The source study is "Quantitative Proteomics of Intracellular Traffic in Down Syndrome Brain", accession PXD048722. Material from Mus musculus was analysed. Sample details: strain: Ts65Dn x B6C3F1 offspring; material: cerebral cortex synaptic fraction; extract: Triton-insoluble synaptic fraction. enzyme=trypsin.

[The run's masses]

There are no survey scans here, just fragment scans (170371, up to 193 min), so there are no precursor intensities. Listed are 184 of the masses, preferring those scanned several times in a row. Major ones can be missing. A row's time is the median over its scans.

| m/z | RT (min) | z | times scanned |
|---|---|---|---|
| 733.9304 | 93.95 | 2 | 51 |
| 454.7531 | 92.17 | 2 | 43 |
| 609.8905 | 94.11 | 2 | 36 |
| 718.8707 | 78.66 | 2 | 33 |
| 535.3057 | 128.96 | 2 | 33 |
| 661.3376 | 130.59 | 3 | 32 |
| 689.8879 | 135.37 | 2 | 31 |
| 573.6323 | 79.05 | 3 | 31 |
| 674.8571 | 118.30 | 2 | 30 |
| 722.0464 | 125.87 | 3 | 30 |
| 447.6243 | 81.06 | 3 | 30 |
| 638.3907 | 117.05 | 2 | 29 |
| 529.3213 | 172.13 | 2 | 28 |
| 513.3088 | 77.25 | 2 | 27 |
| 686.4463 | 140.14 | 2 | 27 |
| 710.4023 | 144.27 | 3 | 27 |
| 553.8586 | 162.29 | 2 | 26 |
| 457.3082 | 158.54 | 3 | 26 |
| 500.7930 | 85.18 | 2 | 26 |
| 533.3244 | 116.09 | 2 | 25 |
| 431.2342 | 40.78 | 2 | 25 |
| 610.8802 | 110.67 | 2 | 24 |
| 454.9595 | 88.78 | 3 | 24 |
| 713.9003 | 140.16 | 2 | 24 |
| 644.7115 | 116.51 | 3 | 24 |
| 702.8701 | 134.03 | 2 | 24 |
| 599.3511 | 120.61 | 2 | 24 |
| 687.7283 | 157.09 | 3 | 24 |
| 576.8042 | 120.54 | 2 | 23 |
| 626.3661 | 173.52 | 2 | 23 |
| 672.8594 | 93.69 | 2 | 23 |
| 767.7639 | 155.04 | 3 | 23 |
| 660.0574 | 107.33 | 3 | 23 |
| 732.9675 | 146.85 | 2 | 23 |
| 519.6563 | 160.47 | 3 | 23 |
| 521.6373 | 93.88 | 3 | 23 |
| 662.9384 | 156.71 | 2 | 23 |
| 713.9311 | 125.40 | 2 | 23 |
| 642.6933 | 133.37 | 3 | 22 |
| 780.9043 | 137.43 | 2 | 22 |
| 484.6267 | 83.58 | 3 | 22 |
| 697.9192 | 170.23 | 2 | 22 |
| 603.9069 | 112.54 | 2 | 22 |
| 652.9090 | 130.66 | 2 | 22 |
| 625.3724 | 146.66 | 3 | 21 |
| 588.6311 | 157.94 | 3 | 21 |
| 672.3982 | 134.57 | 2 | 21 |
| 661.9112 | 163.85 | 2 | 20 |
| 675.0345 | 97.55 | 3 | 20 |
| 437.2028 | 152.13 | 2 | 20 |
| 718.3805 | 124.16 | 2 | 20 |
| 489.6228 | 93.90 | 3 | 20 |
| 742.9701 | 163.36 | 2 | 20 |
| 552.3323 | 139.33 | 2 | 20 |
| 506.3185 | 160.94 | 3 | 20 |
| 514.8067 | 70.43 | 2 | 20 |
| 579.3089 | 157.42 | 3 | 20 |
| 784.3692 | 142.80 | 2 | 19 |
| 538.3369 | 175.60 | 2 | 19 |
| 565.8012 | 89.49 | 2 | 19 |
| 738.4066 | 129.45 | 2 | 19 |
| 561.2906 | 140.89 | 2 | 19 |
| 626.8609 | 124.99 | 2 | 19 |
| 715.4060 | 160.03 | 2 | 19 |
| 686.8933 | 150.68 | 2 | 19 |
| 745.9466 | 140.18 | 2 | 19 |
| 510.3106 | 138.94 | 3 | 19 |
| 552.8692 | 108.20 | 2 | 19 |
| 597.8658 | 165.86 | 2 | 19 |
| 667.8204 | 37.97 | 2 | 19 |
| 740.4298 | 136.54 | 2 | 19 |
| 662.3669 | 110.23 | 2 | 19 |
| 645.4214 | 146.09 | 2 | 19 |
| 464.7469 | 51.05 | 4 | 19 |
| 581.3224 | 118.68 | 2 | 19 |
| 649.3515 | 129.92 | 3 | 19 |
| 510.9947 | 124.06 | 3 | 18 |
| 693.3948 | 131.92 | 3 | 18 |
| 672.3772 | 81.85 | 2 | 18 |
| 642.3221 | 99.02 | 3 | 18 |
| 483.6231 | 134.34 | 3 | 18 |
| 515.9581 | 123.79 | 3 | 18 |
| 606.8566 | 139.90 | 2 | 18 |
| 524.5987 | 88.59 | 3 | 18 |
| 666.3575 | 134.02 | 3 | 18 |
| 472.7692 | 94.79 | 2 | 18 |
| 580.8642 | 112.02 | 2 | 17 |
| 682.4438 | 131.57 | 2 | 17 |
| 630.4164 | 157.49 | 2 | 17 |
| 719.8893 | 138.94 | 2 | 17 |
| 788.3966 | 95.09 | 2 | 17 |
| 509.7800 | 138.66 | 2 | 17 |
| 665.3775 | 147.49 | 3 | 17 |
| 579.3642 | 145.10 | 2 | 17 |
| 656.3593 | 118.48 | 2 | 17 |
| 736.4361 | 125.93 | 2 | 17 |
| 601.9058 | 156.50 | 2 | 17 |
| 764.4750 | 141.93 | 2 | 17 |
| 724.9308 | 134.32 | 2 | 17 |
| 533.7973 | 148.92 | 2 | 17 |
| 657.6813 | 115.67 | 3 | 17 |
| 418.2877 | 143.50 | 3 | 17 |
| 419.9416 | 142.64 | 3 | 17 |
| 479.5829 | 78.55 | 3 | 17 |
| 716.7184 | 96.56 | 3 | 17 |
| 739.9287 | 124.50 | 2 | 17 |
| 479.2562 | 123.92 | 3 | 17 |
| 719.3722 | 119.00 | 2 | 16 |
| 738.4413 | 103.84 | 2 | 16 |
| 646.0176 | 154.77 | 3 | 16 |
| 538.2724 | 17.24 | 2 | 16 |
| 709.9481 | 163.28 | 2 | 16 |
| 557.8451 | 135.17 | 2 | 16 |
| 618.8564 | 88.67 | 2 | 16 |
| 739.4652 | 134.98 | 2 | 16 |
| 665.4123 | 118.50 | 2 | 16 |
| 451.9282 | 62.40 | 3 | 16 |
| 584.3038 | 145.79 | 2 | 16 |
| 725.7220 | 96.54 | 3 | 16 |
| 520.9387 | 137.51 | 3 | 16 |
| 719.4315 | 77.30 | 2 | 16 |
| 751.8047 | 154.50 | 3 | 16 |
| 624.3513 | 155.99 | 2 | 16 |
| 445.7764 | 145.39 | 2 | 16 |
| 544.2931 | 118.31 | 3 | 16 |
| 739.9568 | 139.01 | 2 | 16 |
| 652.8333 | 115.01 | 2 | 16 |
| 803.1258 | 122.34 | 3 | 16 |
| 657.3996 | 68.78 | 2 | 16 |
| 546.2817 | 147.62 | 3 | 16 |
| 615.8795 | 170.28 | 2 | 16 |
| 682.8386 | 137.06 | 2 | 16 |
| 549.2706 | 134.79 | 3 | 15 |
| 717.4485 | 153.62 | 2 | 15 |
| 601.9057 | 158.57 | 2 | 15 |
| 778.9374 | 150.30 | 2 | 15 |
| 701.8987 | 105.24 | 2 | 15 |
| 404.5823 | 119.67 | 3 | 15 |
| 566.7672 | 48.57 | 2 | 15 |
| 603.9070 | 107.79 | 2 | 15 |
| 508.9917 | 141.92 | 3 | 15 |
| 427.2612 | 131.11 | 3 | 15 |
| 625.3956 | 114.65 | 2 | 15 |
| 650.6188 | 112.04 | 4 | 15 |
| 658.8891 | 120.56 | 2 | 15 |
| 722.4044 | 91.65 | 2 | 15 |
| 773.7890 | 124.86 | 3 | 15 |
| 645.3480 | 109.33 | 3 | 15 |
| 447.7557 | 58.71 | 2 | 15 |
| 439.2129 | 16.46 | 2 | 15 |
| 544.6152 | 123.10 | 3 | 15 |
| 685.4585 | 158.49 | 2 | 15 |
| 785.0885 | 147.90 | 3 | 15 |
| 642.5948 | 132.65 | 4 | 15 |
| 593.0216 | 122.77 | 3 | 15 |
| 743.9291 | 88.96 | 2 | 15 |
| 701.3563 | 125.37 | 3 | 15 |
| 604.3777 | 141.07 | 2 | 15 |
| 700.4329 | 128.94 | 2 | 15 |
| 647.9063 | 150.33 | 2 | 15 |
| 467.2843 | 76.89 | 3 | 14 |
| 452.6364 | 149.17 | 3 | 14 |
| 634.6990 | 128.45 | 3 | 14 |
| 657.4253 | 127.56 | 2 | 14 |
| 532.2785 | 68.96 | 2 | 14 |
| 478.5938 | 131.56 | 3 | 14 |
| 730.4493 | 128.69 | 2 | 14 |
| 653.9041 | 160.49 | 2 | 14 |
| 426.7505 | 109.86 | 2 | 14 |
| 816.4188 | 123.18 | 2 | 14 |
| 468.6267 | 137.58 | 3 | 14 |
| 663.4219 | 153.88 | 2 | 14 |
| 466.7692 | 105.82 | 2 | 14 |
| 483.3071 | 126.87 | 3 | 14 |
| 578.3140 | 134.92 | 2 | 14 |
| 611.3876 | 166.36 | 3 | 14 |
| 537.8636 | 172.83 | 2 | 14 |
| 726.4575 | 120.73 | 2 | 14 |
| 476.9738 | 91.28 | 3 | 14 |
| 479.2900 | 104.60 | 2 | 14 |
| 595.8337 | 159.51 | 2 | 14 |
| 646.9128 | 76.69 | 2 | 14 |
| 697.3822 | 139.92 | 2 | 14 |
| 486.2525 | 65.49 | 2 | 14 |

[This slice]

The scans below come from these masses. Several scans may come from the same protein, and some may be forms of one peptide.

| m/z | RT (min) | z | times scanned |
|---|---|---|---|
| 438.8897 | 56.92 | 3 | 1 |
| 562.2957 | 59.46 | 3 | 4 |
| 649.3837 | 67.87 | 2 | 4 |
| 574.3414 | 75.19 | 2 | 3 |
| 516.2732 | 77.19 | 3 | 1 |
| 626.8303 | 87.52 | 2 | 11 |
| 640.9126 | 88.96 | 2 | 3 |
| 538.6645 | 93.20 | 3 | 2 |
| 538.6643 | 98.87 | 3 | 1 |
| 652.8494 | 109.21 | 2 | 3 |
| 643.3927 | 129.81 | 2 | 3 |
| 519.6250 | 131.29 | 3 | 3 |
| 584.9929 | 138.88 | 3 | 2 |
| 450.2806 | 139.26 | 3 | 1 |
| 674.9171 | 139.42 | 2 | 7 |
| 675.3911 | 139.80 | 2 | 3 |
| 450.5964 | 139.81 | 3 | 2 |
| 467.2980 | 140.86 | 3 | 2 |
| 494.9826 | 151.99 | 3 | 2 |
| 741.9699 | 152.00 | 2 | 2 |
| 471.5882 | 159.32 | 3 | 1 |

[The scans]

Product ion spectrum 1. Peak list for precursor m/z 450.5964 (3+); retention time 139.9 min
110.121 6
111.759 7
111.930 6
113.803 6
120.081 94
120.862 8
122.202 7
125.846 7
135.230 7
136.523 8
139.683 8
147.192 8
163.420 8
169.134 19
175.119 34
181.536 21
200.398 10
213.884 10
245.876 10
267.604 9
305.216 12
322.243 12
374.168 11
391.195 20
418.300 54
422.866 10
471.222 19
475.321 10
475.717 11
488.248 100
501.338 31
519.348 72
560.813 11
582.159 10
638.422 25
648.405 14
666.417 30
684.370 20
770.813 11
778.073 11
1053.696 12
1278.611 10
Assignments:
| m/z | ion |
|---|---|
| 175.119 | y1 |
| 391.195 | y3 |
| 488.248 | y4 |
| 684.370 | y6 |
| 418.300 | b1 |
| 519.348 | b2 |
| 666.417 | b3 |
| 374.168 | y3-NH3 |
| 471.222 | y4-NH3 |
| 501.338 | b2-H2O |
| 648.405 | b3-H2O |
| 638.422 | a3 |
| 120.081 | imm F |
| 305.216 | cleaved tag |
Proposed peptides:
* [TMTpro]-LTFPVPSER | high, 99%

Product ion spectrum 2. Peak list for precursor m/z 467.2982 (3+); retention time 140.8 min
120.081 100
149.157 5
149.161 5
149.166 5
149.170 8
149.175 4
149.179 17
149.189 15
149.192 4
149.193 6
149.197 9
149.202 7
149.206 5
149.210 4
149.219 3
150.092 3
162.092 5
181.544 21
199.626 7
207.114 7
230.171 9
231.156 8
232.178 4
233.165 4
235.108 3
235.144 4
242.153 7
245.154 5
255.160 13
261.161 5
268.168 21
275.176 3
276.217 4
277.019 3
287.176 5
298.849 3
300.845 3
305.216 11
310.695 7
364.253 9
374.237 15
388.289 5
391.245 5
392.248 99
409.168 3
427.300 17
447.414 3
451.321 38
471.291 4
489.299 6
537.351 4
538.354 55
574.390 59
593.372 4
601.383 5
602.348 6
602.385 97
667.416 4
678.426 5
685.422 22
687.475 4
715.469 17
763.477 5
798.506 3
Assignments:
| m/z | ion |
|---|---|
| 451.321 | y1 |
| 538.354 | y2 |
| 685.422 | y3 |
| 798.506 | y4 |
| 392.248 | b1 |
| 489.299 | b2 |
| 602.385 | b3 |
| 715.469 | b4 |
| 667.416 | y3-H2O |
| 391.245 | y4-NH3²⁺ |
| 471.291 | b2-H2O |
| 364.253 | a1 |
| 574.390 | a3 |
| 687.475 | a4 |
| 207.114 | int FS-CO |
| 233.165 | int IF-CO |
| 235.108 | int FS |
| 261.161 | int IF |
| 120.081 | imm F |
| 305.216 | cleaved tag |
Proposed peptides:
* [TMTpro]-SPIIFSK[TMTpro] | high, 99%

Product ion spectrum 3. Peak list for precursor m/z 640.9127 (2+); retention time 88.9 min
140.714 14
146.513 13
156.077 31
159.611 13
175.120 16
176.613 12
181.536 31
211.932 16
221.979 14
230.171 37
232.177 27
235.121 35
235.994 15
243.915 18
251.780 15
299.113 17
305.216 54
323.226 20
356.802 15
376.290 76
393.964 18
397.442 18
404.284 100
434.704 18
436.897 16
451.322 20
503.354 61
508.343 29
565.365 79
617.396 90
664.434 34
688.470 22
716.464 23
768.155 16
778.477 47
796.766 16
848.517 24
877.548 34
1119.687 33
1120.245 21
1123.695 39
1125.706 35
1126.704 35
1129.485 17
Assignments:
| m/z | ion |
|---|---|
| 451.322 | y1 |
| 508.343 | y2 |
| 565.365 | y3 |
| 664.434 | y4 |
| 778.477 | y5 |
| 877.548 | y6 |
| 404.284 | b1 |
| 503.354 | b2 |
| 617.396 | b3 |
| 716.464 | b4 |
| 376.290 | a1 |
| 688.470 | a4 |
| 305.216 | cleaved tag |
Proposed peptides:
* [TMTpro]-VVNVGGK[TMTpro] | high, 99%

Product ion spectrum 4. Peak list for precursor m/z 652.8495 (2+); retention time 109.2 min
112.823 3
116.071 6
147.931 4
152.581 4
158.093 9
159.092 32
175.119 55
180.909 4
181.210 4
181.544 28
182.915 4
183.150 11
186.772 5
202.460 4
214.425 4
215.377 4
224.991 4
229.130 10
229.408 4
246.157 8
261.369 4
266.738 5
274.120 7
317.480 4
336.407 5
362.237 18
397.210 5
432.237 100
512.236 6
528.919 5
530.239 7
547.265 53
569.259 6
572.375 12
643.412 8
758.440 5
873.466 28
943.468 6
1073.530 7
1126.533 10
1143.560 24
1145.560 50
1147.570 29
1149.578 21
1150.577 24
Assignments:
| m/z | ion |
|---|---|
| 175.119 | y1 |
| 246.157 | y2 |
| 432.237 | y3 |
| 547.265 | y4 |
| 943.468 | y8 |
| 362.237 | b1 |
| 572.375 | b3 |
| 643.412 | b4 |
| 758.440 | b5 |
| 873.466 | b6 |
| 158.093 | y1-NH3 |
| 229.130 | y2-NH3 |
| 530.239 | y4-NH3 |
| 397.210 | int PLAD |
| 512.236 | int PLADD |
| 159.092 | imm W |
Proposed peptides:
* [TMTpro]-GPLADDWAR | high, 99%

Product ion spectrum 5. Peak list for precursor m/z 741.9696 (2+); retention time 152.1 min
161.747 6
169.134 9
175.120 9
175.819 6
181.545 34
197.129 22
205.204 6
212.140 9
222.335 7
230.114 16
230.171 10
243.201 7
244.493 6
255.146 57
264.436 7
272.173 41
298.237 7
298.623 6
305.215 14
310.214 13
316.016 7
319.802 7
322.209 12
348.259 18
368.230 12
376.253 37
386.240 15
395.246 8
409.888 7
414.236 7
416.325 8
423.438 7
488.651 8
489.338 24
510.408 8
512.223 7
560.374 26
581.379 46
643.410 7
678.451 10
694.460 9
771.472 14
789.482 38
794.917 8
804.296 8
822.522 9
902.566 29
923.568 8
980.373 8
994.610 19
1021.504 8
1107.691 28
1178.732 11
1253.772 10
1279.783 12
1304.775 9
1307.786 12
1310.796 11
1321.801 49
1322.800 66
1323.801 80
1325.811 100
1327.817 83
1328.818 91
Assignments:
| m/z | ion |
|---|---|
| 175.120 | y1 |
| 272.173 | y2 |
| 581.379 | y5 |
| 694.460 | y6 |
| 822.522 | y7 |
| 923.568 | y8 |
| 994.610 | y9 |
| 1107.691 | y10 |
| 376.253 | b1 |
| 489.338 | b2 |
| 560.374 | b3 |
| 789.482 | b5 |
| 902.566 | b6 |
| 255.146 | y2-NH3 |
| 368.230 | y3-NH3 |
| 643.410 | b4-H2O |
| 771.472 | b5-H2O |
| 348.259 | a1 |
| 310.214 | int LPV |
| 414.236 | int LATQ |
| 305.215 | cleaved tag |
Proposed peptides:
* [TMTpro]-ALATQLPVIPR | high, 99%

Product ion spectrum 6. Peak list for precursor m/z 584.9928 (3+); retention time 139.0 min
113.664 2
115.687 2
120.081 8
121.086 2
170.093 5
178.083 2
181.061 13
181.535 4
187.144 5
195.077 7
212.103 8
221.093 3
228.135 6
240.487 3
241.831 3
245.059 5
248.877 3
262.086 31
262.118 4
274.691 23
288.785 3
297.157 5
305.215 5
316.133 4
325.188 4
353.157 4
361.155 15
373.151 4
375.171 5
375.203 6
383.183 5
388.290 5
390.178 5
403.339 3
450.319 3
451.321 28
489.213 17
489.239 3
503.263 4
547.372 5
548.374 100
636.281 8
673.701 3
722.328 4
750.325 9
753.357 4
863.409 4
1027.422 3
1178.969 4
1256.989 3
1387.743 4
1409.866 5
Assignments:
| m/z | ion |
|---|---|
| 451.321 | y1 |
| 548.374 | y2 |
| 274.691 | y2²⁺ |
| 262.086 | b2 |
| 361.155 | b3 |
| 489.213 | b4 |
| 636.281 | b5 |
| 750.325 | b6 |
| 863.409 | b7 |
| 245.059 | b2-NH3 |
| 297.157 | b3-CH4SO |
| 722.328 | a6 |
| 228.135 | int VQ |
| 262.118 | int FN |
| 375.171 | int M[Oxidation]VQ |
| 375.203 | int VQF |
| 390.178 | int QFN |
| 503.263 | int QFNL |
| 120.081 | imm F |
| 305.215 | cleaved tag |
Proposed peptides:
* NM[Oxidation]VQFNLQTLPK[TMTpro] | high, 99%

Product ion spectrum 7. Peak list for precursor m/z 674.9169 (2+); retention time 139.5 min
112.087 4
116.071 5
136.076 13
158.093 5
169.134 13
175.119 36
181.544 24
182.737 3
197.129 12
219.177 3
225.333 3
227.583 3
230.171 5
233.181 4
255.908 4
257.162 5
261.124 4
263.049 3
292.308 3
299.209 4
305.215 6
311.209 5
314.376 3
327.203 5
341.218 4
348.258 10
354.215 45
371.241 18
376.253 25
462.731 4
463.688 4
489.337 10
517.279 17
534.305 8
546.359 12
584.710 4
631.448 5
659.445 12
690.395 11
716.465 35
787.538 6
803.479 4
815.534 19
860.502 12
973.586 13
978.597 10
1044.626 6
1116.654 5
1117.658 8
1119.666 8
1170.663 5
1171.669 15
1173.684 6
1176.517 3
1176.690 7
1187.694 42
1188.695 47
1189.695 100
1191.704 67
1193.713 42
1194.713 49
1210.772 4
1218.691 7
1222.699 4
Assignments:
| m/z | ion |
|---|---|
| 175.119 | y1 |
| 371.241 | y3 |
| 534.305 | y4 |
| 690.395 | y6 |
| 803.479 | y7 |
| 860.502 | y8 |
| 973.586 | y9 |
| 376.253 | b1 |
| 489.337 | b2 |
| 546.359 | b3 |
| 659.445 | b4 |
| 716.465 | b5 |
| 815.534 | b6 |
| 978.597 | b7 |
| 158.093 | y1-NH3 |
| 257.162 | y2-NH3 |
| 354.215 | y3-NH3 |
| 517.279 | y4-NH3 |
| 348.258 | a1 |
| 631.448 | a4 |
| 787.538 | a6 |
| 327.203 | int GIGV |
| 341.218 | int LGIG |
| 112.087 | imm R-NH3 |
| 136.076 | imm Y |
| 305.215 | cleaved tag |
Proposed peptides:
* [TMTpro]-ALGIGVYPVR | high, 99%

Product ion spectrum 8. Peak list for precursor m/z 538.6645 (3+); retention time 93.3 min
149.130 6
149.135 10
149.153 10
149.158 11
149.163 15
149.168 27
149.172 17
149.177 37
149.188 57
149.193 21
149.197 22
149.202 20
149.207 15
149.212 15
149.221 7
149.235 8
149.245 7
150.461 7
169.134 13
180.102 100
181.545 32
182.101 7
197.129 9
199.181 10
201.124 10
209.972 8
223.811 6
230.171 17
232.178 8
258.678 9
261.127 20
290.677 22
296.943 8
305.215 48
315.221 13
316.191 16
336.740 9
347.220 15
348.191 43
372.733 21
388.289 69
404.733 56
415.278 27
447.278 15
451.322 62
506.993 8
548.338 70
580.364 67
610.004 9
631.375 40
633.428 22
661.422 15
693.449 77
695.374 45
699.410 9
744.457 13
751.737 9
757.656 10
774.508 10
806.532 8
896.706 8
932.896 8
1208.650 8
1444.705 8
Assignments:
| m/z | ion |
|---|---|
| 451.322 | y1 |
| 580.364 | y2 |
| 693.449 | y3 |
| 806.532 | y4 |
| 261.127 | b2 |
| 347.220 | b3²⁺ |
| 404.733 | b4²⁺ |
| 197.129 | b2-CH4SO |
| 744.457 | b4-CH4SO |
| 661.422 | int K[TMTpro]DI |
| 695.374 | int M[Oxidation]K[TMTpro]D |
| 774.508 | int K[TMTpro]DIL |
| 305.215 | cleaved tag |
Proposed peptides:
* IM[Oxidation]K[TMTpro]DILEK[TMTpro] | high, 99%

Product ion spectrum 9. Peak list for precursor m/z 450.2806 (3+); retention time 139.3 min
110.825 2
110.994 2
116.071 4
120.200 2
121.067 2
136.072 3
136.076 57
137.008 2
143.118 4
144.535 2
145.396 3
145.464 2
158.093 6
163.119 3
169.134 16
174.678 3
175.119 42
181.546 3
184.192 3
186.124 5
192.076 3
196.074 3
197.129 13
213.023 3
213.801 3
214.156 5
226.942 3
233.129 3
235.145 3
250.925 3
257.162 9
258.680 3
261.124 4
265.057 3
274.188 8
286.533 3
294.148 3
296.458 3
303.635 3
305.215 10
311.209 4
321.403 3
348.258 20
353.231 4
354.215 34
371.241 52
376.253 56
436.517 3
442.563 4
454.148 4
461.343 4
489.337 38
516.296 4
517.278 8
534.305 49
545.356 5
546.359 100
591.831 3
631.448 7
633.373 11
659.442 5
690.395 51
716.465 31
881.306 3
The same neutral mass as scan 7, in a different charge state and at about the same time. Recurring here: scan 7's b2, b3, b4, b5, y1, y3, y4 and y6.
Assignments:
| m/z | ion |
|---|---|
| 175.119 | y1 |
| 274.188 | y2 |
| 371.241 | y3 |
| 186.124 | y3²⁺ |
| 534.305 | y4 |
| 633.373 | y5 |
| 690.395 | y6 |
| 376.253 | b1 |
| 489.337 | b2 |
| 546.359 | b3 |
| 659.442 | b4 |
| 716.465 | b5 |
| 158.093 | y1-NH3 |
| 257.162 | y2-NH3 |
| 353.231 | y3-H2O |
| 354.215 | y3-NH3 |
| 516.296 | y4-H2O |
| 517.278 | y4-NH3 |
| 348.258 | a1 |
| 461.343 | a2 |
| 631.448 | a4 |
| 169.134 | int PV-CO |
| 197.129 | int PV |
| 233.129 | int YP-CO |
| 261.124 | int YP |
| 136.076 | imm Y |
| 305.215 | cleaved tag |
Proposed peptides:
* [TMTpro]-ALGIGVYPVR | high, 99%

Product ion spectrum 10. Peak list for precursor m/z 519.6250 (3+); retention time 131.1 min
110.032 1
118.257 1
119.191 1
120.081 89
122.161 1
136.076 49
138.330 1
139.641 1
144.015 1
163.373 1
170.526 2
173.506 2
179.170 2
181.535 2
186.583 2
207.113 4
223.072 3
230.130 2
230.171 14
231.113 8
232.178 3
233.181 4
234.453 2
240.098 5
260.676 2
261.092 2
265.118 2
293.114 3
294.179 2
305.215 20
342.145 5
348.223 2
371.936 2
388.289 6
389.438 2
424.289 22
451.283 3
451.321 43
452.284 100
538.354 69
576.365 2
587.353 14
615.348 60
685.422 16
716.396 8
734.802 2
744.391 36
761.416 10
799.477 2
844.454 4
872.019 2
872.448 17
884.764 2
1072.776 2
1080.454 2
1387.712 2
Assignments:
| m/z | ion |
|---|---|
| 451.321 | y1 |
| 538.354 | y2 |
| 685.422 | y3 |
| 452.284 | b1 |
| 615.348 | b2 |
| 744.391 | b3 |
| 872.448 | b4 |
| 260.676 | y2-H2O²⁺ |
| 424.289 | a1 |
| 587.353 | a2 |
| 716.396 | a3 |
| 844.454 | a4 |
| 265.118 | int YE-CO |
| 293.114 | int YE |
| 120.081 | imm F |
| 136.076 | imm Y |
| 305.215 | cleaved tag |
Proposed peptides:
* [TMTpro]-FYEQFSK[TMTpro] | high, 99%

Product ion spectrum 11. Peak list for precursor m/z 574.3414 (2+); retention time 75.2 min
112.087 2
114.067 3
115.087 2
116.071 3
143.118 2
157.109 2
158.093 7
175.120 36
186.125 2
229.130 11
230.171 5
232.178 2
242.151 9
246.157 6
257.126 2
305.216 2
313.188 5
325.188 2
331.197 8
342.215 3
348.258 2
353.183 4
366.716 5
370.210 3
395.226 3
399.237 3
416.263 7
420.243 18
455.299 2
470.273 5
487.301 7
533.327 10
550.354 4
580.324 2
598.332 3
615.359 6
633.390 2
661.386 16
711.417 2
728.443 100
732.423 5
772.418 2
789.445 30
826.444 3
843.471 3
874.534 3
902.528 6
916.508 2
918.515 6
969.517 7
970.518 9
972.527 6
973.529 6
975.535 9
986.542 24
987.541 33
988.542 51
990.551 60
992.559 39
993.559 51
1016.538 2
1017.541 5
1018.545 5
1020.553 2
Assignments:
| m/z | ion |
|---|---|
| 175.120 | y1 |
| 246.157 | y2 |
| 416.263 | y4 |
| 487.301 | y5 |
| 615.359 | y6 |
| 728.443 | y7 |
| 420.243 | b1 |
| 533.327 | b2 |
| 661.386 | b3 |
| 732.423 | b4 |
| 789.445 | b5 |
| 902.528 | b6 |
| 157.109 | y1-H2O |
| 158.093 | y1-NH3 |
| 229.130 | y2-NH3 |
| 342.215 | y3-NH3 |
| 399.237 | y4-NH3 |
| 470.273 | y5-NH3 |
| 598.332 | y6-NH3 |
| 711.417 | y7-NH3 |
| 772.418 | b5-NH3 |
| 633.390 | a3 |
| 874.534 | a6 |
| 242.151 | int LQ |
| 257.126 | int QAG |
| 313.188 | int LQA |
| 370.210 | int LQAG |
| 112.087 | imm R-NH3 |
| 305.216 | cleaved tag |
Proposed peptides:
* [TMTpro]-DLQAGLAR | high, 99%

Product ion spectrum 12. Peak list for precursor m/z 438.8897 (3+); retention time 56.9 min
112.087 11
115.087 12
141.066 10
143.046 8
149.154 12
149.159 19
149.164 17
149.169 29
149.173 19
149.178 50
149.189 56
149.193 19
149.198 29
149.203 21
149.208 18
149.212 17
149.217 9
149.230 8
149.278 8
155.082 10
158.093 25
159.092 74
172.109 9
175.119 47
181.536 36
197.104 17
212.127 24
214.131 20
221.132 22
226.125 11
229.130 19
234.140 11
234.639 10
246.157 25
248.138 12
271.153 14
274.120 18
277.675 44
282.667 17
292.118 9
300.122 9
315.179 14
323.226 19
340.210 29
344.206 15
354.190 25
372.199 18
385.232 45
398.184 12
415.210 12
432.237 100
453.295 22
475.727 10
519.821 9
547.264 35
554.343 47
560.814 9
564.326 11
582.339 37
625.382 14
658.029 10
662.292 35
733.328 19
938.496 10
Compared with scan 4, the neutral mass is about 9.96 Da heavier. Shared peaks include that scan's y1, y2, y3 and y4. Shifted by that mass: scan 4's b1 to 372.199 (b4 here), b3 to 582.339 (b6 here).
Assignments:
| m/z | ion |
|---|---|
| 175.119 | y1 |
| 246.157 | y2 |
| 432.237 | y3 |
| 547.264 | y4 |
| 662.292 | y5 |
| 733.328 | y6 |
| 315.179 | b3 |
| 158.093 | b3²⁺ |
| 372.199 | b4 |
| 582.339 | b6 |
| 229.130 | y2-NH3 |
| 415.210 | y3-NH3 |
| 141.066 | b2-H2O |
| 354.190 | b4-H2O |
| 226.125 | b5-H2O²⁺ |
| 564.326 | b6-H2O |
| 282.667 | b6-H2O²⁺ |
| 344.206 | a4 |
| 554.343 | a6 |
| 271.153 | int GRG |
| 112.087 | imm R-NH3 |
| 159.092 | imm W |
Proposed peptides:
* TGRGPLADDWAR | high, 99%

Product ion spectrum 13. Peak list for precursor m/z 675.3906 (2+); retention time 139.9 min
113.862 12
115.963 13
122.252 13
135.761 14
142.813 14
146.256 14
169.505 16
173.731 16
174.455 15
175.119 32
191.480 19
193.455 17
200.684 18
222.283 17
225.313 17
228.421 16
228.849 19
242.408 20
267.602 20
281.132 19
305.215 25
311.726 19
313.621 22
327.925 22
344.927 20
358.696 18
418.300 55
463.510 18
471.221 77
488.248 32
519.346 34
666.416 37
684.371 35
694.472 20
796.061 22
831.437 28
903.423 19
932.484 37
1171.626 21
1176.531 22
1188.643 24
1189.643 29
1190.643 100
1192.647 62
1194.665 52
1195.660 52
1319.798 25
Same neutral mass as scan 1, in a different charge state and at about the same time. Shared peaks include that scan's b1, b2, b3, y1, y4 and y6.
Assignments:
| m/z | ion |
|---|---|
| 175.119 | y1 |
| 488.248 | y4 |
| 684.371 | y6 |
| 831.437 | y7 |
| 932.484 | y8 |
| 418.300 | b1 |
| 519.346 | b2 |
| 666.416 | b3 |
| 471.221 | y4-NH3 |
| 305.215 | cleaved tag |
Proposed peptides:
* [TMTpro]-LTFPVPSER | high, 98%

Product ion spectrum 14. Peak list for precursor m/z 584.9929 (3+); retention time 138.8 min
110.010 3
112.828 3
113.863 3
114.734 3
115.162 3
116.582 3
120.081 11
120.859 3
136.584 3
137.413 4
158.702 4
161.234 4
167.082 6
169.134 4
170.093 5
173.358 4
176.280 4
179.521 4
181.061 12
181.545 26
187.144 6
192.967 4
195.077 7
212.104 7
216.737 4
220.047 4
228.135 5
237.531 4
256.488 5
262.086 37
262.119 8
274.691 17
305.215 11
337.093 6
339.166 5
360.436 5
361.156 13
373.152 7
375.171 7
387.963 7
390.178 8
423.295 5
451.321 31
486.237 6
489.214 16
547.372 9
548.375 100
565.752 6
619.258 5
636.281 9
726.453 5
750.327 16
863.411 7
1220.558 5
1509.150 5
Same precursor as scan 6 and at about the same time. Shared peaks include scan 6's b3, b4, b5, b6, b7, y1, y2 and y2²⁺.
Assignments:
| m/z | ion |
|---|---|
| 451.321 | y1 |
| 548.375 | y2 |
| 274.691 | y2²⁺ |
| 262.086 | b2 |
| 361.156 | b3 |
| 489.214 | b4 |
| 636.281 | b5 |
| 750.327 | b6 |
| 863.411 | b7 |
| 619.258 | b5-NH3 |
| 228.135 | int VQ |
| 262.119 | int FN |
| 375.171 | int M[Oxidation]VQ |
| 390.178 | int QFN |
| 120.081 | imm F |
| 305.215 | cleaved tag |
Proposed peptides:
* NM[Oxidation]VQFNLQTLPK[TMTpro] | high, 99%

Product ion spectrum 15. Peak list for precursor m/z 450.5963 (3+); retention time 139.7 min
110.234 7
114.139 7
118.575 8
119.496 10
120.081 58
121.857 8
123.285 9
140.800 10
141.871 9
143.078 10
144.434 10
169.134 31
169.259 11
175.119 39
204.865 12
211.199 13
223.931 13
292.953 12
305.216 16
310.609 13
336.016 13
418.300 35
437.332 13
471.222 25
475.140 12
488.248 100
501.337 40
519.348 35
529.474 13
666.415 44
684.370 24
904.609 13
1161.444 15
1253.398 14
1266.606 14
The same precursor as scan 1 and at about the same time. Shared peaks include scan 1's b1, b2, b3, y1, y4 and y6.
Assignments:
| m/z | ion |
|---|---|
| 175.119 | y1 |
| 488.248 | y4 |
| 684.370 | y6 |
| 418.300 | b1 |
| 519.348 | b2 |
| 666.415 | b3 |
| 471.222 | y4-NH3 |
| 501.337 | b2-H2O |
| 120.081 | imm F |
| 305.216 | cleaved tag |
Proposed peptides:
* [TMTpro]-LTFPVPSER | high, 98%

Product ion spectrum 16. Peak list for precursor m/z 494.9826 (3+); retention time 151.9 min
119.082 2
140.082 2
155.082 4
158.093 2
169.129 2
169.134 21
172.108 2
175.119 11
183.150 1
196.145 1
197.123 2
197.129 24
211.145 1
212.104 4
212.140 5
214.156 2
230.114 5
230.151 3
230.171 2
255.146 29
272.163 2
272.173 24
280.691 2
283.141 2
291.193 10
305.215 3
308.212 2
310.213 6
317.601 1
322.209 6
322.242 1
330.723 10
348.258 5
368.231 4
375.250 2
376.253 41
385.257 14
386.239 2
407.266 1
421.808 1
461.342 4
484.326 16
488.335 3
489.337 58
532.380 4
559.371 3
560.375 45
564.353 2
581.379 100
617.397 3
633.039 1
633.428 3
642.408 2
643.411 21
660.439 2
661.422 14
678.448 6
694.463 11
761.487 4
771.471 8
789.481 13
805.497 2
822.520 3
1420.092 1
The same neutral mass as scan 5, in a different charge state and at about the same time. Recurring here: scan 5's b2, b3, b5, y1, y2, y5, y6 and y7.
Assignments:
| m/z | ion |
|---|---|
| 175.119 | y1 |
| 272.173 | y2 |
| 385.257 | y3 |
| 484.326 | y4 |
| 581.379 | y5 |
| 291.193 | y5²⁺ |
| 694.463 | y6 |
| 822.520 | y7 |
| 376.253 | b1 |
| 489.337 | b2 |
| 560.375 | b3 |
| 661.422 | b4 |
| 789.481 | b5 |
| 158.093 | y1-NH3 |
| 255.146 | y2-NH3 |
| 368.231 | y3-NH3 |
| 564.353 | y5-NH3 |
| 805.497 | y7-NH3 |
| 643.411 | b4-H2O |
| 771.471 | b5-H2O |
| 348.258 | a1 |
| 461.342 | a2 |
| 532.380 | a3 |
| 633.428 | a4 |
| 761.487 | a5 |
| 169.134 | int PV-CO |
| 183.150 | int LP-CO |
| 197.129 | int PV |
| 211.145 | int LP |
| 212.104 | int TQ-H2O |
| 230.114 | int TQ |
| 310.213 | int LPV |
| 407.266 | int PVIP |
| 305.215 | cleaved tag |
Proposed peptides:
* [TMTpro]-ALATQLPVIPR | high, 99%

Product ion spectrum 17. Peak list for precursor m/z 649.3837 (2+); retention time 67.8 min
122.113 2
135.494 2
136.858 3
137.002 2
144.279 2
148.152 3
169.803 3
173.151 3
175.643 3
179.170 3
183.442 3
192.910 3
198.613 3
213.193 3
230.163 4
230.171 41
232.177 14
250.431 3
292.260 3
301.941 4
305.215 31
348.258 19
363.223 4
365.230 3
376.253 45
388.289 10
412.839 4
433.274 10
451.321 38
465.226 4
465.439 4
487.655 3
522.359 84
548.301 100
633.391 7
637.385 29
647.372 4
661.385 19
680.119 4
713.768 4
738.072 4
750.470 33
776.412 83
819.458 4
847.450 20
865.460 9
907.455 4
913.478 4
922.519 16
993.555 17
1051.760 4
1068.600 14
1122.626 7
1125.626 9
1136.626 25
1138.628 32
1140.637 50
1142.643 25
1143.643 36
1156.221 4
Assignments:
| m/z | ion |
|---|---|
| 451.321 | y1 |
| 522.359 | y2 |
| 637.385 | y3 |
| 750.470 | y4 |
| 922.519 | y6 |
| 376.253 | b1 |
| 433.274 | b2 |
| 548.301 | b3 |
| 661.385 | b4 |
| 776.412 | b5 |
| 847.450 | b6 |
| 348.258 | a1 |
| 633.391 | a4 |
| 819.458 | a6 |
| 305.215 | cleaved tag |
Proposed peptides:
* [TMTpro]-AGDIDAK[TMTpro] | high, 99%

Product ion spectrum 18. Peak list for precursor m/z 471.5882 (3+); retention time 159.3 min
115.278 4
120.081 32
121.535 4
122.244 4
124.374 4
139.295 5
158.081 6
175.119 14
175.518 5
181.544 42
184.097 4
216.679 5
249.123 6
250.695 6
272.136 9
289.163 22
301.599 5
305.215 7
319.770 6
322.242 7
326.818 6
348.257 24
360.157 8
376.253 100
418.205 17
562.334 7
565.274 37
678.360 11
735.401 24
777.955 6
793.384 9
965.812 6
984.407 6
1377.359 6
Assignments:
| m/z | ion |
|---|---|
| 175.119 | y1 |
| 289.163 | y2 |
| 418.205 | y3 |
| 565.274 | y4 |
| 678.360 | y5 |
| 793.384 | y6 |
| 376.253 | b1 |
| 735.401 | b4 |
| 272.136 | y2-NH3 |
| 348.257 | a1 |
| 360.157 | int PFD |
| 120.081 | imm F |
| 305.215 | cleaved tag |
Proposed peptides:
* [TMTpro]-APFDLFENR | high, 99%

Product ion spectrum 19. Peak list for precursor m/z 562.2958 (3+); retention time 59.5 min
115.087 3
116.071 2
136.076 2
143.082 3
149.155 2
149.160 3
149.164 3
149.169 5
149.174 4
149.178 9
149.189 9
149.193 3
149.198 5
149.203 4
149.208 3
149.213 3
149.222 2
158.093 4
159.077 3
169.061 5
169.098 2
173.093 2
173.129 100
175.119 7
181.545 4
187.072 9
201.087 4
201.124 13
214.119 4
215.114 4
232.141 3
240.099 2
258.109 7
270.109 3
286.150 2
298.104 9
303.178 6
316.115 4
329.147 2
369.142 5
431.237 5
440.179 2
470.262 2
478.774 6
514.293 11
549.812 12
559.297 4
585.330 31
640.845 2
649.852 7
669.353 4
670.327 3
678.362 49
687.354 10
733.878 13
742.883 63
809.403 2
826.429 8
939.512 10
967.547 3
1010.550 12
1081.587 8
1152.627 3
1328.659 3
Assignments: nothing assigned
Proposed peptides: no confident match

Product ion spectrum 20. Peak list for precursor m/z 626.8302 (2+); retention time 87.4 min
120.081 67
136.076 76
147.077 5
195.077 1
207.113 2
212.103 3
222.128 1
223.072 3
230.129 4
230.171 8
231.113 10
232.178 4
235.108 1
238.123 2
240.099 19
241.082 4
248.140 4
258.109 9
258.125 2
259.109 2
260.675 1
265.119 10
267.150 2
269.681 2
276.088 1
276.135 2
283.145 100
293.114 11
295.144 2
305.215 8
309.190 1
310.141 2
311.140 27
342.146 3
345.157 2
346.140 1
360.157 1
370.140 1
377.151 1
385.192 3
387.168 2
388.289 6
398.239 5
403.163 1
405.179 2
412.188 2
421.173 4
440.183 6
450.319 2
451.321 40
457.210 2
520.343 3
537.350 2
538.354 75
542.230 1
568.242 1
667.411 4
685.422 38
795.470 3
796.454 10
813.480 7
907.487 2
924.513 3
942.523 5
Relative to scan 10, this peptide measures about 304.21 Da lighter. The peaks in common include scan 10's y1, y2 and y3. Shifted by that mass: that scan's b2 to 311.140, b3 to 440.183, b4 to 568.242.
Assignments:
| m/z | ion |
|---|---|
| 451.321 | y1 |
| 538.354 | y2 |
| 685.422 | y3 |
| 813.480 | y4 |
| 942.523 | y5 |
| 311.140 | b2 |
| 440.183 | b3 |
| 568.242 | b4 |
| 520.343 | y2-H2O |
| 667.411 | y3-H2O |
| 795.470 | y4-H2O |
| 796.454 | y4-NH3 |
| 398.239 | y4-H2O²⁺ |
| 924.513 | y5-H2O |
| 283.145 | a2 |
| 412.188 | a3 |
| 207.113 | int FS-CO |
| 235.108 | int FS |
| 240.099 | int EQ-H2O |
| 248.140 | int QF-CO |
| 258.109 | int EQ |
| 265.119 | int YE-CO |
| 276.135 | int QF |
| 293.114 | int YE |
| 387.168 | int EQF-H2O |
| 403.163 | int YEQ-H2O |
| 405.179 | int EQF |
| 421.173 | int YEQ |
| 120.081 | imm F |
| 136.076 | imm Y |
| 305.215 | cleaved tag |
Proposed peptides:
* FYEQFSK[TMTpro] | high, 98%

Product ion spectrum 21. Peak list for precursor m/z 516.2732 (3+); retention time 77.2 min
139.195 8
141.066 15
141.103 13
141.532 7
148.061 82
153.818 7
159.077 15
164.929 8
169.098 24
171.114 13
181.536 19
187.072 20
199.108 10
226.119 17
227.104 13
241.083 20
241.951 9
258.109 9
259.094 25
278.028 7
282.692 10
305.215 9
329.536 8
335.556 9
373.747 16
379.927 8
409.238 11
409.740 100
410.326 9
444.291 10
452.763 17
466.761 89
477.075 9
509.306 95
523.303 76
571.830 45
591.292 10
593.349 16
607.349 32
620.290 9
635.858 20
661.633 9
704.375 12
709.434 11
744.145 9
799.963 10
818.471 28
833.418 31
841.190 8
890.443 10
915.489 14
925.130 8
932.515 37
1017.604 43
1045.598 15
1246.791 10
Assignments:
| m/z | ion |
|---|---|
| 148.061 | y1 |
| 818.471 | b4 |
| 409.740 | b4²⁺ |
| 932.515 | b5 |
| 466.761 | b5²⁺ |
| 1045.598 | b6 |
| 523.303 | b6²⁺ |
| 571.830 | b7²⁺ |
| 607.349 | b8²⁺ |
| 635.858 | b9²⁺ |
| 259.094 | y2-H2O |
| 915.489 | b5-NH3 |
| 1017.604 | a6 |
| 141.103 | int PA-CO |
| 159.077 | int GE-CO |
| 169.098 | int PA |
| 187.072 | int GE |
| 226.119 | int PAG |
| 258.109 | int AGE |
| 305.215 | cleaved tag |
Proposed peptides:
* [TMTpro]-RIEDNLPAGEE | high, 99%

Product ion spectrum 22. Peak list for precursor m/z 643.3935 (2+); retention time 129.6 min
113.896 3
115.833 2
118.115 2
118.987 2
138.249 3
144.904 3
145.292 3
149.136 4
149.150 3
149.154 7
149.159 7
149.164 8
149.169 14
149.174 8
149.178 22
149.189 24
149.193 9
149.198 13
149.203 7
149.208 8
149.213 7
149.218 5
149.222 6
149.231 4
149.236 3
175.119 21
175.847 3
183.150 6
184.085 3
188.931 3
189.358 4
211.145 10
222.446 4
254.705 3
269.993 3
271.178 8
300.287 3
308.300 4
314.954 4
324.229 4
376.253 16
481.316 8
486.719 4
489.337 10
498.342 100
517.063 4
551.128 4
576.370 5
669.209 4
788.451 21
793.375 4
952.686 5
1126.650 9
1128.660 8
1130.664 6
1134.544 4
Assignments:
| m/z | ion |
|---|---|
| 175.119 | y1 |
| 498.342 | y4 |
| 376.253 | b1 |
| 489.337 | b2 |
| 576.370 | b3 |
| 788.451 | b5 |
| 271.178 | y2-NH3 |
| 481.316 | y4-NH3 |
| 183.150 | int PL-CO |
| 211.145 | int PL |
| 324.229 | int PLL |
Proposed peptides:
* [TMTpro]-ALSPDPLLR | fairly high, 90%

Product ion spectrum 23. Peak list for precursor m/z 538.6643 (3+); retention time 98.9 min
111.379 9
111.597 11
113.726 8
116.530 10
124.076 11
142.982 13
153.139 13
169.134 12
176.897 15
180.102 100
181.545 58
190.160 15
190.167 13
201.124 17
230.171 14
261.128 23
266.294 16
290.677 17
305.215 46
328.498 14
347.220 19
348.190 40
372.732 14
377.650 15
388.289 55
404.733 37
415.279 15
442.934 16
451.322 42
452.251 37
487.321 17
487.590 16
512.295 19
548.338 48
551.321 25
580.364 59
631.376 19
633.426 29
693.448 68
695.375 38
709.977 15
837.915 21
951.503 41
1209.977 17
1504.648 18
The same precursor as scan 8, but 6 min later. Recurring here: that scan's b2, b3²⁺, b4²⁺, y1, y2 and y3.
Assignments:
| m/z | ion |
|---|---|
| 451.322 | y1 |
| 580.364 | y2 |
| 693.448 | y3 |
| 261.128 | b2 |
| 347.220 | b3²⁺ |
| 404.733 | b4²⁺ |
| 695.375 | int M[Oxidation]K[TMTpro]D |
| 305.215 | cleaved tag |
Proposed peptides:
* IM[Oxidation]K[TMTpro]DILEK[TMTpro] | high, 99%

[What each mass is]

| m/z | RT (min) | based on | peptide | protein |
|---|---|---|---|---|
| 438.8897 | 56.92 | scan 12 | TGRGPLADDWAR | Pitpnm1 |
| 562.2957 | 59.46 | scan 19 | unassigned | - |
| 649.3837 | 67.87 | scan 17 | [TMTpro]-AGDIDAK[TMTpro] | Ncdn |
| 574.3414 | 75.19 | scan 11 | [TMTpro]-DLQAGLAR | Ncdn |
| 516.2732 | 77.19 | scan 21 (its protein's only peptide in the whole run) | [TMTpro]-RIEDNLPAGEE | Trappc3 (rests on one peptide) |
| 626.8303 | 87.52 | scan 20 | FYEQFSK[TMTpro] | Hsp90aa1 |
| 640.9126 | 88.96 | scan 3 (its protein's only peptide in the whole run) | [TMTpro]-VVNVGGK[TMTpro] | Rab4b (rests on one peptide) |
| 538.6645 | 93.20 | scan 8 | IM[Oxidation]K[TMTpro]DILEK[TMTpro] | Hsp90aa1 |
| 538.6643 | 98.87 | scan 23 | IM[Oxidation]K[TMTpro]DILEK[TMTpro] | Hsp90aa1 |
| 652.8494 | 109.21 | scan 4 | [TMTpro]-GPLADDWAR | Pitpnm1 |
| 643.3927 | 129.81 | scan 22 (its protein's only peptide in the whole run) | [TMTpro]-ALSPDPLLR | Il16 (rests on one peptide) |
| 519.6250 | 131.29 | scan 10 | [TMTpro]-FYEQFSK[TMTpro] | Hsp90aa1 |
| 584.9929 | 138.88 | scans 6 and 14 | NM[Oxidation]VQFNLQTLPK[TMTpro] | Eif3d |
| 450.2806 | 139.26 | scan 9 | [TMTpro]-ALGIGVYPVR | Pitpnm1 |
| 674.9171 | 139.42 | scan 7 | [TMTpro]-ALGIGVYPVR | Pitpnm1 |
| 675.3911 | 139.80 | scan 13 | [TMTpro]-LTFPVPSER | Pitpnm1 |
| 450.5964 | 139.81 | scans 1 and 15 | [TMTpro]-LTFPVPSER | Pitpnm1 |
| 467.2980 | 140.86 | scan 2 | [TMTpro]-SPIIFSK[TMTpro] | Fahd2a |
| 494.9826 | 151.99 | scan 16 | [TMTpro]-ALATQLPVIPR | Fahd2a |
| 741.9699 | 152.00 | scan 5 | [TMTpro]-ALATQLPVIPR | Fahd2a |
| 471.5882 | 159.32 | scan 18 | [TMTpro]-APFDLFENR | Hsp90aa1 |

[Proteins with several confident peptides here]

- Scans 1, 4, 7, 9, 12, 13 and 15: 4 peptides of Membrane-associated phosphatidylinositol transfer protein 1 (Pitpnm1, O35954). These scans cover residues 167-178 and 980-998 of its 1243 residues.
- Scans 2, 5 and 16: 2 peptides of Oxaloacetate tautomerase Fahd2a, mitochondrial (Fahd2a, Q3TC72). These scans cover residues 83-93 and 129-135 of its 313 residues.
- Scans 8, 10, 18, 20 and 23: 3 peptides of Heat shock protein HSP 90-alpha (Hsp90aa1, P07901). These scans cover residues 348-356, 438-444 and 575-582 of its 733 residues.
- Scans 11 and 17: 2 peptides of Neurochondrin (Ncdn, Q9Z0E0). These scans cover residues 65-71 and 260-267 of its 729 residues.